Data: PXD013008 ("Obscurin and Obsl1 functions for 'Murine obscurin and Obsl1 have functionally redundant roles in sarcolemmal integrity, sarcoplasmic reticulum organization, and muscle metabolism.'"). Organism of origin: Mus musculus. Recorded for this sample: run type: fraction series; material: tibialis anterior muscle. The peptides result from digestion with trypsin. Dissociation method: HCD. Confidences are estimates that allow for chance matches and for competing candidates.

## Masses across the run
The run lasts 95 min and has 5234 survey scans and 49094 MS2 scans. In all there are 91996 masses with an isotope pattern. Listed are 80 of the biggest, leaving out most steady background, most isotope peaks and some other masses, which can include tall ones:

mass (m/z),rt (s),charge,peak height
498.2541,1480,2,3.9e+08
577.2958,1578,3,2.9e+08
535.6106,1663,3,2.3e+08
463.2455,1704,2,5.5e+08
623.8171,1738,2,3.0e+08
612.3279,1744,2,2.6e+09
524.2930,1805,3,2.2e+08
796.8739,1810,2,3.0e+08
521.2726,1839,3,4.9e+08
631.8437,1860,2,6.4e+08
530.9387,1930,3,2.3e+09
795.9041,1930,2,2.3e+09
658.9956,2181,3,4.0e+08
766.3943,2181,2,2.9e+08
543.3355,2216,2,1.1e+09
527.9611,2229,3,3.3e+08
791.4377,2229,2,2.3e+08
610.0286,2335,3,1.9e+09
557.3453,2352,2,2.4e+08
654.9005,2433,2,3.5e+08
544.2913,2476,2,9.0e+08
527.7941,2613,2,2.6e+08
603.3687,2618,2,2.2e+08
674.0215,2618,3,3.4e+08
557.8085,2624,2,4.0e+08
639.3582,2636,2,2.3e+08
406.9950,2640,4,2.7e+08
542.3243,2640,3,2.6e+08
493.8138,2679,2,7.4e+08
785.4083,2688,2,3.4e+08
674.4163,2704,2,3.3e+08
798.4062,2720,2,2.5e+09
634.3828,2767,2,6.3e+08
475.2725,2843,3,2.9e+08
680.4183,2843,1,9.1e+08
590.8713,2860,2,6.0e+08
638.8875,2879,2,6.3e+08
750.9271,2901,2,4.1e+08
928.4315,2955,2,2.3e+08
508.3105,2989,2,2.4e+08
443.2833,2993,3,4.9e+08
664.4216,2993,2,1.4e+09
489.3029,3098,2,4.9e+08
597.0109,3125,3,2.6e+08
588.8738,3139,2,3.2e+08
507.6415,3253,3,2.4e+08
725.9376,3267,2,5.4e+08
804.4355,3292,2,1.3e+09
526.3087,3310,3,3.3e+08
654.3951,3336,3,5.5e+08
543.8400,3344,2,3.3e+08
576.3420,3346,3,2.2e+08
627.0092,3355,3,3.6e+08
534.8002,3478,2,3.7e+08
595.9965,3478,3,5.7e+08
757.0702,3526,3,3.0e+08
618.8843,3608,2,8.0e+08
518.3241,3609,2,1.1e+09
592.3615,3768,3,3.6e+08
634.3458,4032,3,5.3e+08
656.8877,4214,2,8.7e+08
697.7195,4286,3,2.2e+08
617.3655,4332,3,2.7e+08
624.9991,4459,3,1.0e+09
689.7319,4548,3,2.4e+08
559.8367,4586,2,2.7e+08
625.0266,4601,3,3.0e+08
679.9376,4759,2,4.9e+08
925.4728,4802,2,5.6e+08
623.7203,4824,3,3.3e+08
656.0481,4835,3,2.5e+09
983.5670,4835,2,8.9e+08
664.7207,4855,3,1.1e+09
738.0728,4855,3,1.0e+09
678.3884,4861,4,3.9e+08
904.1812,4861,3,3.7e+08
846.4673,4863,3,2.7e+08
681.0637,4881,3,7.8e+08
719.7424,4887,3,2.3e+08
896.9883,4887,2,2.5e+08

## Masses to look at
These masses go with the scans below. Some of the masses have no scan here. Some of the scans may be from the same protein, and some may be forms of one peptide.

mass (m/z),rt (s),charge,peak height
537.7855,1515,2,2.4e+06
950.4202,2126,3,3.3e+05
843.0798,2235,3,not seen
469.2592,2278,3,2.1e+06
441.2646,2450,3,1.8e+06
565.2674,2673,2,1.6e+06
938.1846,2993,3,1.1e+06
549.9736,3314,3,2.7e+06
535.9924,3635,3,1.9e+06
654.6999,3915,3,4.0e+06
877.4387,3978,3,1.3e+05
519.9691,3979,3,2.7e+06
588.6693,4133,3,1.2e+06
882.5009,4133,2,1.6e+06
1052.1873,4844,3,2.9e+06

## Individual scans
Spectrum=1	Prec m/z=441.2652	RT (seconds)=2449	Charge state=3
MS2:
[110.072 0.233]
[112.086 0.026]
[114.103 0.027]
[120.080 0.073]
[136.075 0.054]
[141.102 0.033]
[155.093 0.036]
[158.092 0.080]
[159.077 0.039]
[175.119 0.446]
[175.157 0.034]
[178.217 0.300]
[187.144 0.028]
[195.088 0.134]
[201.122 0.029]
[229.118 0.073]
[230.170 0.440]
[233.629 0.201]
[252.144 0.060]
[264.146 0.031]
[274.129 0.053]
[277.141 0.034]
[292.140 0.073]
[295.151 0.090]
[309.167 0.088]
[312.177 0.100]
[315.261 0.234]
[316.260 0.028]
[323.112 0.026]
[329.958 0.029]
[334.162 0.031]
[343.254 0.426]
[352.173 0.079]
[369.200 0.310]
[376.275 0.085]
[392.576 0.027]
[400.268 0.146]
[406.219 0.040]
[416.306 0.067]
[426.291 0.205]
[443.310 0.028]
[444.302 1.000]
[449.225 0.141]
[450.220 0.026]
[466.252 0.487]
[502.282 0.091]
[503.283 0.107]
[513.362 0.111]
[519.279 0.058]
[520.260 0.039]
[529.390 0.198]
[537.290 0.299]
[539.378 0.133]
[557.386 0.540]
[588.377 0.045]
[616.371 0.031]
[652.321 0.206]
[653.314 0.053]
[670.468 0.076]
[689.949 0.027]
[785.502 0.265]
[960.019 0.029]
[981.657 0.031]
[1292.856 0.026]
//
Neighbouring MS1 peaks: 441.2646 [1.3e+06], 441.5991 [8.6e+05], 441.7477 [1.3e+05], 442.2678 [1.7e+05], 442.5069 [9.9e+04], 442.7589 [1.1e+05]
Interpreted peaks:
175.12 → y1 +R
312.18 → y2 +H
369.20 → y3 +G
466.25 → y4 +P
233.63 → y4^2+
537.29 → y5 +A
652.32 → y6 +D
343.25 → b1 +(tmt)-I
444.30 → b2 +T
557.39 → b3 +I
670.47 → b4 +I
785.50 → b5 +D
158.09 → y1-17
295.15 → y2-17
352.17 → y3-17
449.23 → y4-17
520.26 → y5-17
426.29 → b2-18
539.38 → b3-18
315.26 → a1
416.31 → a2
529.39 → a3
195.09 → internal GH
201.12 → internal ID-28
229.12 → internal ID
292.14 → internal PGH
110.07 → Imm-H
112.09 → Imm-R-17
230.17 → whole tag
Top candidate: (tmt)-ITIIDAPGHR (prob. 99%)
Source protein: Elongation factor 1-alpha 2 (Eef1a2, P62631)

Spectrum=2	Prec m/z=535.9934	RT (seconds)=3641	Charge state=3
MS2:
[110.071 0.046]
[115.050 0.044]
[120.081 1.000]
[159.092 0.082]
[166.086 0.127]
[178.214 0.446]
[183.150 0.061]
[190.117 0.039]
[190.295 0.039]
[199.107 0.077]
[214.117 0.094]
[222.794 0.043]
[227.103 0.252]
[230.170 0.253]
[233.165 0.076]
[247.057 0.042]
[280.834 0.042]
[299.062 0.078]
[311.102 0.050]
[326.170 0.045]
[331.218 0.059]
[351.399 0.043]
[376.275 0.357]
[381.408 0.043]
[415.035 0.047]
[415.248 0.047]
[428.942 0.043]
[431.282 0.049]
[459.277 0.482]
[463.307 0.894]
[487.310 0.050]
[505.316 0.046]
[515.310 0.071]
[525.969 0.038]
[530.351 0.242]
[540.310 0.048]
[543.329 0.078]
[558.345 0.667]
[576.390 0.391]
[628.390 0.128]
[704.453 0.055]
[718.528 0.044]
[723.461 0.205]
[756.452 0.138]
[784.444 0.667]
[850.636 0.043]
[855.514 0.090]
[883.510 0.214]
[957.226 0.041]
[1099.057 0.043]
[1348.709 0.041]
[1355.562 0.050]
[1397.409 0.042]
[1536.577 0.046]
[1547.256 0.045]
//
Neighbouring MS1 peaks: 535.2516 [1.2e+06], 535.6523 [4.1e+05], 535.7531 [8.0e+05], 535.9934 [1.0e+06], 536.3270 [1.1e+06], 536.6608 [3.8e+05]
Interpreted peaks:
376.28 → y1 +K(tmt)
463.31 → y2 +S
576.39 → y3 +L
723.46 → y4 +F
331.22 → b1 +(tmt)-T
459.28 → b2 +Q
558.35 → b3 +V
784.44 → b5 +PE
883.51 → b6 +V
431.28 → a2
530.35 → a3
855.51 → a6
199.11 → internal PE-28
227.10 → internal PE
326.17 → internal VPE
120.08 → Imm-F
230.17 → whole tag
Top candidate: (tmt)-TQVPEVFLSK(tmt) (prob. 99%)
Source protein: Vitamin D-binding protein (Gc, P21614)

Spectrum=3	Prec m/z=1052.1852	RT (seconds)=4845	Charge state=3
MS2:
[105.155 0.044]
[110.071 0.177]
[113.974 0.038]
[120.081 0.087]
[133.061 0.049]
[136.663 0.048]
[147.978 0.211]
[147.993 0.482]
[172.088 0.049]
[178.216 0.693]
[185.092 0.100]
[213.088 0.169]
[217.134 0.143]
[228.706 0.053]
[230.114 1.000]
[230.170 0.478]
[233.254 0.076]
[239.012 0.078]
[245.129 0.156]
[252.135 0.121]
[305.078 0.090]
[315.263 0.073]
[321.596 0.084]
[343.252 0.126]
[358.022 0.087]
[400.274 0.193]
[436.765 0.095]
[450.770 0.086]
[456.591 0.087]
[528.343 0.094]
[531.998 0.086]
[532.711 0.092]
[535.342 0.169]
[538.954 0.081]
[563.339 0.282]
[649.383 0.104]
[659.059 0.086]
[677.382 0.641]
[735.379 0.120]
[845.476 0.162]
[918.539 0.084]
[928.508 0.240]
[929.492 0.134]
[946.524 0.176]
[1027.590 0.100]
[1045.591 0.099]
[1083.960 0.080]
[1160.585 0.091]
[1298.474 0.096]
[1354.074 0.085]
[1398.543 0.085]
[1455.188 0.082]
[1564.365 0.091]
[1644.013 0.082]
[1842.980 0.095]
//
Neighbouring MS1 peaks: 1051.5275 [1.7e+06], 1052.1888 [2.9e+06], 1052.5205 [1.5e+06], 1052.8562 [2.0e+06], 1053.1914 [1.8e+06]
Interpreted peaks:
133.06 → y1 +N
230.11 → y2 +P
343.25 → b1 +(tmt)-I
400.27 → b2 +G
563.34 → b3 +Y
677.38 → b4 +N
845.48 → b6 +PA
946.52 → b7 +T
1045.59 → b8 +V
213.09 → y2-17
928.51 → b7-18
929.49 → b7-17
1027.59 → b8-18
315.26 → a1
535.34 → a3
185.09 → internal PS
217.13 → internal PF-28
245.13 → internal PF
110.07 → Imm-H
120.08 → Imm-F
230.17 → whole tag
Top candidate: (tmt)-IGYNPATVPFVPISGWHGDNM(ox)LEPSPN (prob. 65%); else (tmt)-IGYNPATVPFVPISGW(ox)HGDNMLEPSPN (prob. 15%)
The peaks do not settle the modification site.
Source protein: Elongation factor 1-alpha 2 (Eef1a2, P62631), if the peptide is right

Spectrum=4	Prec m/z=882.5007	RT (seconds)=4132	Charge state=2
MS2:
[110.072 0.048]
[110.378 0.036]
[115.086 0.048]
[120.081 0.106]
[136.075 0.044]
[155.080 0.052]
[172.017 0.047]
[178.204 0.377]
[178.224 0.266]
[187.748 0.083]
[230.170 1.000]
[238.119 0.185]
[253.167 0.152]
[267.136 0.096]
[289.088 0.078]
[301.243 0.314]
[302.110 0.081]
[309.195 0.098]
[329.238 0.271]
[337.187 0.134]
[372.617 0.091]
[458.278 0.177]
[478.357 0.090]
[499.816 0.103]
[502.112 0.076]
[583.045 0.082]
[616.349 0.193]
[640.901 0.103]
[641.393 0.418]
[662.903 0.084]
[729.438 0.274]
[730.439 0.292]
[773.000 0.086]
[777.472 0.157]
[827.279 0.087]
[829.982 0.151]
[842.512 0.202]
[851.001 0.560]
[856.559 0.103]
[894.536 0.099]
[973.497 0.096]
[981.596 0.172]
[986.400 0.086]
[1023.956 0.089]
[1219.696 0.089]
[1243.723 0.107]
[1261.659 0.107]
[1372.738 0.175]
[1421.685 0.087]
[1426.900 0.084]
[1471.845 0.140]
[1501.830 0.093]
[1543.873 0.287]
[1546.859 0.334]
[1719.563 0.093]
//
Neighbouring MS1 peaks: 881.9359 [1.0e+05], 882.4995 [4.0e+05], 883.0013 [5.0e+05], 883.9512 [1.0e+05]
Interpreted peaks:
267.14 → y2 +TF
329.24 → b1 +(tmt)-V
458.28 → b2 +E
616.35 → b4 +TG
729.44 → b5 +I
842.51 → b6 +L
499.82 → b7^2+ +R
981.60 → b7-17
301.24 → a1
120.08 → Imm-F
230.17 → whole tag
Top candidate: (tmt)-VETGILRPGM(ox)VVTF (prob. 75%); else (tmt)-VETGILRP(ox)GMVVTF (prob. 25%)
The peaks do not settle the modification site.
Source protein: Elongation factor 1-alpha 2 (Eef1a2, P62631)

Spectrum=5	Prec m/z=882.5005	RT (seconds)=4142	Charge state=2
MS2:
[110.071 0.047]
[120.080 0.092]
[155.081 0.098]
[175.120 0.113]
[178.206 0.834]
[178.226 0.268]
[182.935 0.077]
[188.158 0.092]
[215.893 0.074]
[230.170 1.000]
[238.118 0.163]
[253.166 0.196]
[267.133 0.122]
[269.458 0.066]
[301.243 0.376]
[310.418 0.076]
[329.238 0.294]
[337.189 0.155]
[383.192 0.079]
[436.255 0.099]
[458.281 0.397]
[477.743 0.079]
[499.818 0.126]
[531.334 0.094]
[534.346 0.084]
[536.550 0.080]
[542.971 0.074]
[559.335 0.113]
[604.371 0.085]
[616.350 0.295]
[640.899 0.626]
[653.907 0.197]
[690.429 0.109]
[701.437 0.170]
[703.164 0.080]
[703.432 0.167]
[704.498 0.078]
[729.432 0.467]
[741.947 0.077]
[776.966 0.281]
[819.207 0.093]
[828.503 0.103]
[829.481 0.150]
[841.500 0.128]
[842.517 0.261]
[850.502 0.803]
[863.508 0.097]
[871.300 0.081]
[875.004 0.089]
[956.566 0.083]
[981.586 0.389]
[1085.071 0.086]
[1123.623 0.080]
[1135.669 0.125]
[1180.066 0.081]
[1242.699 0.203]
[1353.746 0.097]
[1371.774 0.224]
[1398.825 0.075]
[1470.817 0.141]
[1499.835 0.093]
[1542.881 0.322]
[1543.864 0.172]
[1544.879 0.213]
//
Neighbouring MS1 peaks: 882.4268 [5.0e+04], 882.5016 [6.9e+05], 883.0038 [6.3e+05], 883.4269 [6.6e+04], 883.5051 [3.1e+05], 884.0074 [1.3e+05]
Interpreted peaks:
267.13 → y2 +TF
329.24 → b1 +(tmt)-V
458.28 → b2 +E
559.34 → b3 +T
616.35 → b4 +G
729.43 → b5 +I
842.52 → b6 +L
499.82 → b7^2+ +R
981.59 → b7-17
1135.67 → b9-17
301.24 → a1
531.33 → a3
701.44 → a5
850.50 → prec-64^2+
120.08 → Imm-F
230.17 → whole tag
Top candidate: (tmt)-VETGILRPGM(ox)VVTF (prob. 85%); else (tmt)-VETGILRP(ox)GMVVTF (prob. 10%)
The peaks do not settle the modification site.
Source protein: Elongation factor 1-alpha 2 (Eef1a2, P62631)

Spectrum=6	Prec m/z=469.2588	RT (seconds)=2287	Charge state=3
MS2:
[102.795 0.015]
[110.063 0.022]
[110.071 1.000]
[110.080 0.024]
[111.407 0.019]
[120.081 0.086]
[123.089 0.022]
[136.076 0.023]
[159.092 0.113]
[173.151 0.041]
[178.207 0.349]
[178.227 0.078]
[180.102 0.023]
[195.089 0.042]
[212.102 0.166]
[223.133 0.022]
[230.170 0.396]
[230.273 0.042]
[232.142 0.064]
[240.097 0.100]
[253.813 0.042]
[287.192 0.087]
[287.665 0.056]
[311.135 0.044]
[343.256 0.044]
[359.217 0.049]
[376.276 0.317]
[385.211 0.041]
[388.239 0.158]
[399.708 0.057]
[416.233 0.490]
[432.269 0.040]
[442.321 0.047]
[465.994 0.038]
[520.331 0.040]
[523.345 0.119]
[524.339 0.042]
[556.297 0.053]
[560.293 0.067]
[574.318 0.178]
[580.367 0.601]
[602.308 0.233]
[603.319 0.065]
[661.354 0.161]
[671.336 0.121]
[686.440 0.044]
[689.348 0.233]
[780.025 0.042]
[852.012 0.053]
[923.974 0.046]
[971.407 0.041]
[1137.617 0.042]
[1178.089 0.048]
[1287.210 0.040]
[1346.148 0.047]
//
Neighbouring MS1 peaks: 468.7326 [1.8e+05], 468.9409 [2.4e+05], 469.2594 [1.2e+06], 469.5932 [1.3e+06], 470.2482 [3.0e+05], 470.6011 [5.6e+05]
Interpreted peaks:
376.28 → y1 +K(tmt)
523.35 → y2 +F
580.37 → y3 +G
359.22 → y4^2+ +H
560.29 → y7^2+ +EWS
287.19 → b1 +(tmt)-G
416.23 → b2 +E
602.31 → b3 +W
689.35 → b4 +S
671.34 → b4-18
388.24 → a2
574.32 → a3
661.35 → a4
195.09 → internal HG
110.07 → Imm-H
120.08 → Imm-F
159.09 → Imm-W
230.17 → whole tag
Top candidate: (tmt)-GEWSHGFK(tmt) (prob. 99%)
Source protein: Junctophilin-1 (Jph1, Q9ET80)

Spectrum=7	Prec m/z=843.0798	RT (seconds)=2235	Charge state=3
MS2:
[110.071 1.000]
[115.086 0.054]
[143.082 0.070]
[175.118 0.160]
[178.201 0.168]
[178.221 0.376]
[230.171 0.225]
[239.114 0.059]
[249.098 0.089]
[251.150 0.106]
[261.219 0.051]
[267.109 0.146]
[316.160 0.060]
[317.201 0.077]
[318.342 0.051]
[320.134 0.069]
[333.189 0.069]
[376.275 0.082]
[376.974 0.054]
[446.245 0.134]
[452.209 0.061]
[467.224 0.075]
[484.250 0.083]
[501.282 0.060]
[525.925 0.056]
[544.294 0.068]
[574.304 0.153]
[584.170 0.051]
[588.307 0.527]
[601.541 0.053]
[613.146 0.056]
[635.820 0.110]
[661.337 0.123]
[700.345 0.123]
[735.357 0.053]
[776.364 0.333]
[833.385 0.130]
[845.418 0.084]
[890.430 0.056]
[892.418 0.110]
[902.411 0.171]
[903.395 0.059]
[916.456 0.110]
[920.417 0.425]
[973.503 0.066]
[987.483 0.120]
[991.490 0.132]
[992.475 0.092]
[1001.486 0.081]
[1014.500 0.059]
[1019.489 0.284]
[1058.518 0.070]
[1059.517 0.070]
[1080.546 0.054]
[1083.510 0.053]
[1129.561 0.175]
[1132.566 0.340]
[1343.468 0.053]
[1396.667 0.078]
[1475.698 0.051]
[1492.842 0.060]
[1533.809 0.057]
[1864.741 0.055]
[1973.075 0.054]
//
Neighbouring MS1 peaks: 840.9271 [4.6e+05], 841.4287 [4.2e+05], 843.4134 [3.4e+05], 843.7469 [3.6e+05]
Interpreted peaks:
175.12 → y1 +R
333.19 → y3 +GT
501.28 → y5 +PA
588.31 → y6 +S
845.42 → y9 +AAD
916.46 → y10 +A
987.48 → y11 +A
1058.52 → y12 +A
1129.56 → y13 +A
317.20 → b1 +(tmt)-S
446.25 → b2 +E
574.30 → b3 +Q
661.34 → b4 +S
776.36 → b5 +N(deam)
833.39 → b6 +G
920.42 → b7 +S
1019.49 → b8 +V
1132.57 → b9 +L
735.36 → b12^2+ +HEA
316.16 → y3-17
484.25 → y5-17
902.41 → b7-18
903.40 → b7-17
1001.49 → b8-18
892.42 → a7
991.49 → a8
115.09 → internal AA-28
143.08 → internal AA
239.11 → internal HE-28
249.10 → internal HE-18
251.15 → internal LH
267.11 → internal HE
110.07 → Imm-H
230.17 → whole tag
1059.52 → y12 isotope
Top candidate: (tmt)-SEQSN(deam)GSVLHEAAAAAADSPAGTR (prob. 99%)
Source protein: Junctophilin-1 (Jph1, Q9ET80)

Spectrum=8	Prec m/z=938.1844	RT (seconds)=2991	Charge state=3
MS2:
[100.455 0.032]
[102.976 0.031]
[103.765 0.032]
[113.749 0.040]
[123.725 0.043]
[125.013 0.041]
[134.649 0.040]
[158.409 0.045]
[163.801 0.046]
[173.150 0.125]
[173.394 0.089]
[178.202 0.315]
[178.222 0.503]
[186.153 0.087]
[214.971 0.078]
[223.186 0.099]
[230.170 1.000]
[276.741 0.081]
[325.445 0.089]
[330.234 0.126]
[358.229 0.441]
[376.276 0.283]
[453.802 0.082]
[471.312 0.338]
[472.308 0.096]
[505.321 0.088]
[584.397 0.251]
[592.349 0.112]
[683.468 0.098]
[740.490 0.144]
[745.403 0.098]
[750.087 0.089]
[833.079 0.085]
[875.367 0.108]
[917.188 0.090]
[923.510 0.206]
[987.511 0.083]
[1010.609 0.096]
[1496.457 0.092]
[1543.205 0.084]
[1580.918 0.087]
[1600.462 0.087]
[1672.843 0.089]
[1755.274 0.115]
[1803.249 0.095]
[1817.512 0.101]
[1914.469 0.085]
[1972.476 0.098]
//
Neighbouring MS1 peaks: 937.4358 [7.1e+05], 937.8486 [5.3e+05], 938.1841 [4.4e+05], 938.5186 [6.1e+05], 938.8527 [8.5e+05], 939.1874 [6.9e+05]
Interpreted peaks:
376.28 → y1 +K(tmt)
505.32 → y2 +E
592.35 → y3 +S
923.51 → y6 +PAY
987.51 → y13^2+
358.23 → b1 +(tmt)-Q
471.31 → b2 +L
584.40 → b3 +I
683.47 → b4 +V
740.49 → b5 +G
330.23 → a1
230.17 → whole tag
Top candidate: (tmt)-QLIVGVNK(tmt)M(ox)DSTEPAYSEK(tmt) (prob. 99%)
Source protein: Elongation factor 1-alpha 2 (Eef1a2, P62631)

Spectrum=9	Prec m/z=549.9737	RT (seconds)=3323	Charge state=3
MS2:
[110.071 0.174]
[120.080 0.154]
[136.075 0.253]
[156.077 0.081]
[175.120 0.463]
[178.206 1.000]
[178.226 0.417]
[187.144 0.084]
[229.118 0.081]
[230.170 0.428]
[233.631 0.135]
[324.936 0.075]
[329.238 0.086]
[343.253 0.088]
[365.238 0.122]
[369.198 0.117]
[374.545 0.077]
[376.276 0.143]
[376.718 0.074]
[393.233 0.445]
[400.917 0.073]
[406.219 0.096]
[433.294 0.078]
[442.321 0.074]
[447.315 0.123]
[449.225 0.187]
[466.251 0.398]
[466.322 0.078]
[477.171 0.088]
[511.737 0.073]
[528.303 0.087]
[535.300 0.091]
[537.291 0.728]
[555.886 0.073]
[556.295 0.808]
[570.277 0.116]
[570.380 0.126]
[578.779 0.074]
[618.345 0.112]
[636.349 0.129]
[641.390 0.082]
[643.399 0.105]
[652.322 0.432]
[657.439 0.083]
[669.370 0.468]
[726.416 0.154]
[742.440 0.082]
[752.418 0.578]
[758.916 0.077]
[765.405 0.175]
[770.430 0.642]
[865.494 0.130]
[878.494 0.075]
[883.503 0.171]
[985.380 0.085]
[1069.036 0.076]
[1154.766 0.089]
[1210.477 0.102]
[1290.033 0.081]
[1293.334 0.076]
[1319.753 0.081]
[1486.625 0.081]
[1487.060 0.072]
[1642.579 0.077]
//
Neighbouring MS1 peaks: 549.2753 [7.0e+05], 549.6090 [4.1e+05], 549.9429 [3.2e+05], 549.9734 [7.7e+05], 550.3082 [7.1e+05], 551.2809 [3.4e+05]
Against scan 1, the neutral mass is about 326.13 Da heavier. The peaks in common include scan 1's y1, y3, y4, y4^2+, y5 and y6. Shifted by that mass: that scan's b1 to 669.37 (b3 here), b2 to 770.43 (b4 here), b3 to 883.50 (b5 here).
Interpreted peaks:
175.12 → y1 +R
369.20 → y3 +GH
466.25 → y4 +P
233.63 → y4^2+
537.29 → y5 +A
652.32 → y6 +D
765.41 → y7 +I
878.49 → y8 +I
393.23 → b1 +(tmt)-Y
556.30 → b2 +Y
669.37 → b3 +I
770.43 → b4 +T
883.50 → b5 +I
449.23 → y4-17
752.42 → b4-18
865.49 → b5-18
365.24 → a1
528.30 → a2
641.39 → a3
742.44 → a4
229.12 → internal ID
110.07 → Imm-H
136.08 → Imm-Y
230.17 → whole tag
Top candidate: (tmt)-YYITIIDAPGHR (prob. 99%)
Source protein: Elongation factor 1-alpha 2 (Eef1a2, P62631)

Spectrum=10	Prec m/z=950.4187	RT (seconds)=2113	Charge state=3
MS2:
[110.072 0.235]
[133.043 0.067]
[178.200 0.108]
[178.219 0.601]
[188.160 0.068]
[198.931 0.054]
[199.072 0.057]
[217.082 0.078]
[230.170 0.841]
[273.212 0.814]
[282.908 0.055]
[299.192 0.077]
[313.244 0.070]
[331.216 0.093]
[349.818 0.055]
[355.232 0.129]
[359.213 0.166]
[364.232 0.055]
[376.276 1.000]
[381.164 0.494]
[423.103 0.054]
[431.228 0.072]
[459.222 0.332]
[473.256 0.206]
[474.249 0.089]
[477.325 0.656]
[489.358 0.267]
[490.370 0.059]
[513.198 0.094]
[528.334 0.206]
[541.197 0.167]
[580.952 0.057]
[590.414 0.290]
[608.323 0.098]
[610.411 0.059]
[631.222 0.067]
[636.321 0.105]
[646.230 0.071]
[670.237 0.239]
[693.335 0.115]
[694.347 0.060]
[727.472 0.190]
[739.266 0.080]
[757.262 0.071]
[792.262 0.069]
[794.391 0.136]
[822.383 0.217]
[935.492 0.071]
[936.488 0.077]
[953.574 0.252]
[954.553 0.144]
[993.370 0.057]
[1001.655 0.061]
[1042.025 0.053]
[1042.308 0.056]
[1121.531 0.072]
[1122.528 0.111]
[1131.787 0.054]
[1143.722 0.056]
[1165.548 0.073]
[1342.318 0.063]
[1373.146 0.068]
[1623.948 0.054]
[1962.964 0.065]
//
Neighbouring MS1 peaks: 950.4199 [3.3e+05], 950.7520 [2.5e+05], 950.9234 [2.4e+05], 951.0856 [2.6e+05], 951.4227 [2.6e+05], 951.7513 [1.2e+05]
Interpreted peaks:
376.28 → y1 +K(tmt)
489.36 → y2 +I
590.41 → y3 +T
727.47 → y4 +H
364.23 → y4^2+
953.57 → y6 +PE
381.16 → b1 +(tmt)-C(triox)
541.20 → b2 +C(cam)
670.24 → b3 +E
757.26 → b4 +S
355.23 → y4-18^2+
739.27 → b4-18
513.20 → a2
423.10 → internal DC(cam)M(ox)
110.07 → Imm-H
133.04 → Imm-C(cam)
230.17 → whole tag
Top candidate: (tmt)-C(triox)C(cam)ESTSEDC(cam)M(ox)ASELPEHTIK(tmt) (prob. 40%)
Source protein: Vitamin D-binding protein (Gc, P21614), if the peptide is right

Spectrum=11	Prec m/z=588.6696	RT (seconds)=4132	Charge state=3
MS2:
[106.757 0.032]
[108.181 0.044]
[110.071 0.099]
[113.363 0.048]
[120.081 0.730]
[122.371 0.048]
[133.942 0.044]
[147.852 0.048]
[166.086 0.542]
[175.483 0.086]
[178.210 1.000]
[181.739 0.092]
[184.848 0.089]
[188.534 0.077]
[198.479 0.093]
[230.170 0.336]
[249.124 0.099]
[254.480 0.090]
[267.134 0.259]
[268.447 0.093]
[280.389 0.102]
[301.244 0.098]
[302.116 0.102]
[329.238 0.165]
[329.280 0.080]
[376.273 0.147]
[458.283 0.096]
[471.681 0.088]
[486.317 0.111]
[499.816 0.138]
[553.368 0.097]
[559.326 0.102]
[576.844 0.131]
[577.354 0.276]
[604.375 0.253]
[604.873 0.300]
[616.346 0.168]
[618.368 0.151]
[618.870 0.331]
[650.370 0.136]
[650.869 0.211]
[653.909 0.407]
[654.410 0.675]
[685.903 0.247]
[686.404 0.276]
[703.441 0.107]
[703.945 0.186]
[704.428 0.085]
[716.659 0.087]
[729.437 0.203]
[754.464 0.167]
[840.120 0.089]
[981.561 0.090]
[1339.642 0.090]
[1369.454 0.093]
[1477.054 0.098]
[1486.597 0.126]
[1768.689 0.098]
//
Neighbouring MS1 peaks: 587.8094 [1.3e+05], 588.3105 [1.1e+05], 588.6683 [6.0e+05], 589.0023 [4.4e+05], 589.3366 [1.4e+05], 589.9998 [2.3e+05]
The same neutral mass as scan 5, at another charge and at about the same time. The peaks in common include scan 5's b1, b2, b3, b4, b5, b7^2+ and y2.
Interpreted peaks:
166.09 → y1 +F
267.13 → y2 +T
329.24 → b1 +(tmt)-V
458.28 → b2 +E
559.33 → b3 +T
616.35 → b4 +G
729.44 → b5 +I
499.82 → b7^2+ +LR
576.84 → b9^2+ +PG
650.37 → b10^2+ +M(ox)
249.12 → y2-18
301.24 → a1
302.12 → internal PGM(ox)
120.08 → Imm-F
230.17 → whole tag
650.87 → b10^2+ isotope
Top candidate: (tmt)-VETGILRPGM(ox)VVTF (prob. 90%); else (tmt)-VETGILRP(ox)GMVVTF (prob. 10%)
The peaks do not settle the modification site.
Source protein: Elongation factor 1-alpha 2 (Eef1a2, P62631)

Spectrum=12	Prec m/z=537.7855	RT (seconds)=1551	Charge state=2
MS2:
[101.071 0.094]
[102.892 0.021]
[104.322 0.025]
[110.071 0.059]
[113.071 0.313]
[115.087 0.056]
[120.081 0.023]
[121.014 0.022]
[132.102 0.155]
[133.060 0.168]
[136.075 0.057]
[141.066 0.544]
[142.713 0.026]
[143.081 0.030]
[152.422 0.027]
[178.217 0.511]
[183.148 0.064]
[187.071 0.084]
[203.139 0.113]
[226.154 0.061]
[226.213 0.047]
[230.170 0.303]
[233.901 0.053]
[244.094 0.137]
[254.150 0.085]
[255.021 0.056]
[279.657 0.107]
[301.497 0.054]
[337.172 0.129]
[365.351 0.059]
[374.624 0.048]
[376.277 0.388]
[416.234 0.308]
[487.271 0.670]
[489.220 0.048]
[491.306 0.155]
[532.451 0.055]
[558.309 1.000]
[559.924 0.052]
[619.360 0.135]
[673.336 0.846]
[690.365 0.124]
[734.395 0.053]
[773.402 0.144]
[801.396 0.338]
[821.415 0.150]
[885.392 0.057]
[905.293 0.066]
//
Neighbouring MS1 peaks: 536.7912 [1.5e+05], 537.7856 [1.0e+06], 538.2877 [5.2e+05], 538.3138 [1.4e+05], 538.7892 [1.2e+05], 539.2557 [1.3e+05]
Interpreted peaks:
132.10 → y1 +L
203.14 → y2 +A
416.23 → b2 +(tmt)-AD
487.27 → b3 +A
558.31 → b4 +A
673.34 → b5 +D
801.40 → b6 +Q
773.40 → a6
115.09 → internal AA-28
143.08 → internal AA
187.07 → internal DA
244.09 → internal DQ
101.07 → Imm-Q
230.17 → whole tag
Top candidate: (tmt)-ADAADQAAL (prob. 99%)
Source protein: Junctophilin-1 (Jph1, Q9ET80)

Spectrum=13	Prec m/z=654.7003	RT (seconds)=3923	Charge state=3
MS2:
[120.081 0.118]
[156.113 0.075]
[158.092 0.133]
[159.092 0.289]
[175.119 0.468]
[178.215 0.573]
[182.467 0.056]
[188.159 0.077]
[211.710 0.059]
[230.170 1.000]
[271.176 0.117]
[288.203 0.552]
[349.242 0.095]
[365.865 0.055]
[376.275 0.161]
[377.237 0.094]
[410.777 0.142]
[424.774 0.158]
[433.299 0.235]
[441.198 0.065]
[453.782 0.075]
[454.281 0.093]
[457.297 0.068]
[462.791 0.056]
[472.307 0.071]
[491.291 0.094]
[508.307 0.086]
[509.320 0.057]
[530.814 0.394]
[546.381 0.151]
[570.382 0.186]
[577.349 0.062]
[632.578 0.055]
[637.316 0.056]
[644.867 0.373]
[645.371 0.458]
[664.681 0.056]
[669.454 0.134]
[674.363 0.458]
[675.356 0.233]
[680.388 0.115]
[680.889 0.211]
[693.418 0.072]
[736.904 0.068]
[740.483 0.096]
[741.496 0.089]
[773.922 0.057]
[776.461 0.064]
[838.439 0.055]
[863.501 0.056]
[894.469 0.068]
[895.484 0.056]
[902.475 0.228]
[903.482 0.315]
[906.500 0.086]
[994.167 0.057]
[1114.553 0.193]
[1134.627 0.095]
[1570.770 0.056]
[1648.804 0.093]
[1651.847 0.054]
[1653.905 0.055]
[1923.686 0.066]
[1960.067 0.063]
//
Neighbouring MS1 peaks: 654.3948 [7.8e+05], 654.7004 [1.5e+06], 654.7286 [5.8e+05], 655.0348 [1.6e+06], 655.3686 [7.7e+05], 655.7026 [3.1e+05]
Interpreted peaks:
175.12 → y1 +R
288.20 → y2 +L
674.36 → y5 +AWE
902.48 → y7 +ID
1114.55 → y9 +PD
377.24 → b1 +(tmt)-F
424.77 → b3^2+ +NK(tmt)
530.81 → b5^2+ +PD
644.87 → b7^2+ +ID
680.39 → b8^2+ +A
158.09 → y1-17
271.18 → y2-17
349.24 → a1
441.20 → internal PDID
120.08 → Imm-F
159.09 → Imm-W
230.17 → whole tag
645.37 → b7^2+ isotope
Top candidate: (tmt)-FNK(tmt)PDIDAWELR (prob. 99%)
Source protein: Cytochrome c oxidase subunit 5A, mitochondrial (Cox5a, P12787)

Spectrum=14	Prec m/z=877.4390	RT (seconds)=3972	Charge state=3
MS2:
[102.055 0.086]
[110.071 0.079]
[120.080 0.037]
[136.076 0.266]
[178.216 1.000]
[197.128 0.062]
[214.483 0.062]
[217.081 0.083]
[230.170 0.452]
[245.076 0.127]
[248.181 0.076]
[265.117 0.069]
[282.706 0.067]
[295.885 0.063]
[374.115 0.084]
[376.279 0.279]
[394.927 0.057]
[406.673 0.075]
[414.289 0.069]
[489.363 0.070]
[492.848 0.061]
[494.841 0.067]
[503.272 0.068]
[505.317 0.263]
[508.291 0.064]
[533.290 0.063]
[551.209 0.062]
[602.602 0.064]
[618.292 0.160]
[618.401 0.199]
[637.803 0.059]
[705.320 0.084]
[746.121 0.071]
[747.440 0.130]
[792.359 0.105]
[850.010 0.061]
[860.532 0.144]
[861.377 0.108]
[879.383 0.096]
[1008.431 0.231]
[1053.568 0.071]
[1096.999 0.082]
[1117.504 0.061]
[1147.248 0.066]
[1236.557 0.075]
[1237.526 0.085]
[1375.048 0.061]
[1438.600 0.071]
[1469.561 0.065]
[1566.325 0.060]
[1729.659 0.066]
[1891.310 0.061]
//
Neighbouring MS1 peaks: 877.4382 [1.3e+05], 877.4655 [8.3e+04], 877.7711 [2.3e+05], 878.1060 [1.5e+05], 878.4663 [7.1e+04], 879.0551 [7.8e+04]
Interpreted peaks:
376.28 → y1 +K(tmt)
505.32 → y2 +E
618.40 → y3 +L
747.44 → y4 +E
860.53 → y5 +I
503.27 → b3 +(tmt)-ASD
618.29 → b4 +D
705.32 → b5 +S
792.36 → b6 +S
879.38 → b7 +S
1008.43 → b8 +E
1236.56 → b10 +LD
861.38 → b7-18
102.06 → Imm-E
136.08 → Imm-Y
230.17 → whole tag
Top candidate: (tmt)-ASDDSSSELDEEYLIELEK(tmt) (prob. 99%)
Source protein: Tetratricopeptide repeat protein 1 (Ttc1, Q91Z38)

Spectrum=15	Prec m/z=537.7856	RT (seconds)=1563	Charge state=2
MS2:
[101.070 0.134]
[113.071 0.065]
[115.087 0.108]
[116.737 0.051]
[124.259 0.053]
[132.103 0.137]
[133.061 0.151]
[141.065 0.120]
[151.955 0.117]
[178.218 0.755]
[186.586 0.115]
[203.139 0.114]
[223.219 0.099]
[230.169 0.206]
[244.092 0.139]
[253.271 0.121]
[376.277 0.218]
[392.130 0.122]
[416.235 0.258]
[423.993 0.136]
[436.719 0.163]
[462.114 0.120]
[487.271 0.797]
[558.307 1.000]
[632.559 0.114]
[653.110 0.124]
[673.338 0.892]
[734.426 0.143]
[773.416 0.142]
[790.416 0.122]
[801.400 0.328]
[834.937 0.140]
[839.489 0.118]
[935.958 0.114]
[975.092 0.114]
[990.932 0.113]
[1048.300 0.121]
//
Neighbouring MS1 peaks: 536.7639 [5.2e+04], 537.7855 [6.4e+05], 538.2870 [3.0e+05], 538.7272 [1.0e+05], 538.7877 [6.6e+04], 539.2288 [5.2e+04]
The same precursor as scan 12 and at about the same time. Shared peaks include scan 12's b2, b3, b4, b5, b6, y1 and y2.
Interpreted peaks:
132.10 → y1 +L
203.14 → y2 +A
416.24 → b2 +(tmt)-AD
487.27 → b3 +A
558.31 → b4 +A
673.34 → b5 +D
801.40 → b6 +Q
244.09 → internal DQ
101.07 → Imm-Q
230.17 → whole tag
Top candidate: (tmt)-ADAADQAAL (prob. 99%)
Source protein: Junctophilin-1 (Jph1, Q9ET80)

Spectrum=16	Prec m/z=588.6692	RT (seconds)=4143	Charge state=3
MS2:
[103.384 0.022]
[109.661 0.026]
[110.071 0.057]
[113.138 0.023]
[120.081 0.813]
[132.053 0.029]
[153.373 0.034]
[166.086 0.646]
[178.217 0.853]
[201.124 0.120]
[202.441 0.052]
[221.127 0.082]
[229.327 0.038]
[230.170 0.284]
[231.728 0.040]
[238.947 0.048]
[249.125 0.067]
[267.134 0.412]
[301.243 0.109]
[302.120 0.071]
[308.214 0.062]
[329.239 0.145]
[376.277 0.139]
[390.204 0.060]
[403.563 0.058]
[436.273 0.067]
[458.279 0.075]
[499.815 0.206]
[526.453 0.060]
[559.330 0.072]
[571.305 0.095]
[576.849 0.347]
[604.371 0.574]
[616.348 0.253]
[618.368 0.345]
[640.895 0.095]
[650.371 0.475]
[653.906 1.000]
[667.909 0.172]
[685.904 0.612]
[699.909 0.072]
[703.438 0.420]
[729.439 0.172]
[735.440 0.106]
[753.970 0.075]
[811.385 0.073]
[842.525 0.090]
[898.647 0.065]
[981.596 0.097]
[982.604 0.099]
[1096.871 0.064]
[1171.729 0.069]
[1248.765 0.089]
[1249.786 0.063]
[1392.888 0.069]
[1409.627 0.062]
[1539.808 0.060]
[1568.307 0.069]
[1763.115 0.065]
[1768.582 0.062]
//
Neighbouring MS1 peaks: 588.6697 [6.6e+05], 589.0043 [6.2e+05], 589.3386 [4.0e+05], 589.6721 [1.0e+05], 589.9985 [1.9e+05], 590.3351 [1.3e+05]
Same neutral mass as scan 5, in a different charge state and at about the same time. The peaks in common include scan 5's b1, b2, b3, b4, b5, b6, b7^2+ and y2.
Interpreted peaks:
166.09 → y1 +F
267.13 → y2 +T
329.24 → b1 +(tmt)-V
458.28 → b2 +E
559.33 → b3 +T
616.35 → b4 +G
729.44 → b5 +I
842.53 → b6 +L
499.82 → b7^2+ +R
576.85 → b9^2+ +PG
650.37 → b10^2+ +M(ox)
699.91 → b11^2+ +V
249.13 → y2-18
981.60 → b7-17
301.24 → a1
302.12 → internal PGM(ox)
120.08 → Imm-F
230.17 → whole tag
982.60 → b7-17 isotope
Top candidate: (tmt)-VETGILRPGM(ox)VVTF (prob. 95%)
Source protein: Elongation factor 1-alpha 2 (Eef1a2, P62631)

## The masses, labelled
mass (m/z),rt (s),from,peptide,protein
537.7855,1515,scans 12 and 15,(tmt)-ADAADQAAL,Jph1
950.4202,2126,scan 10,(tmt)-C(triox)C(cam)ESTSEDC(cam)M(ox)ASELPEHTIK(tmt) (only a guess),"Gc, if the peptide is right"
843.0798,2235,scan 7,(tmt)-SEQSN(deam)GSVLHEAAAAAADSPAGTR,Jph1
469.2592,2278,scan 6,(tmt)-GEWSHGFK(tmt),Jph1
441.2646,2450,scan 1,(tmt)-ITIIDAPGHR,Eef1a2
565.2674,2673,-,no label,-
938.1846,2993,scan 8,(tmt)-QLIVGVNK(tmt)M(ox)DSTEPAYSEK(tmt),Eef1a2
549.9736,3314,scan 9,(tmt)-YYITIIDAPGHR,Eef1a2
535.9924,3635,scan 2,(tmt)-TQVPEVFLSK(tmt),Gc
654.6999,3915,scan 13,(tmt)-FNK(tmt)PDIDAWELR,Cox5a
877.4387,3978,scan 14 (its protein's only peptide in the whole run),(tmt)-ASDDSSSELDEEYLIELEK(tmt),Ttc1 (rests on one peptide)
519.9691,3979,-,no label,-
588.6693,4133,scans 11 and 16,(tmt)-VETGILRPGM(ox)VVTF,Eef1a2
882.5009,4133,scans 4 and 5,(tmt)-VETGILRPGM(ox)VVTF (site uncertain),Eef1a2
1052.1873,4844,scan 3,(tmt)-IGYNPATVPFVPISGWHGDNM(ox)LEPSPN (uncertain),"Eef1a2, if the peptide is right"

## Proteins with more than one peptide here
- Scans 1, 4, 5, 8, 9, 11 and 16: 4 peptides of Elongation factor 1-alpha 2 (Eef1a2, P62631). These scans cover residues 85-96, 147-165 and 267-280 of its 463 residues. Scan 3 may belong here too.
- Scans 6, 7, 12 and 15: 3 peptides of Junctophilin-1 (Jph1, Q9ET80). These scans cover residues 84-91, 168-191 and 388-396 of its 660 residues.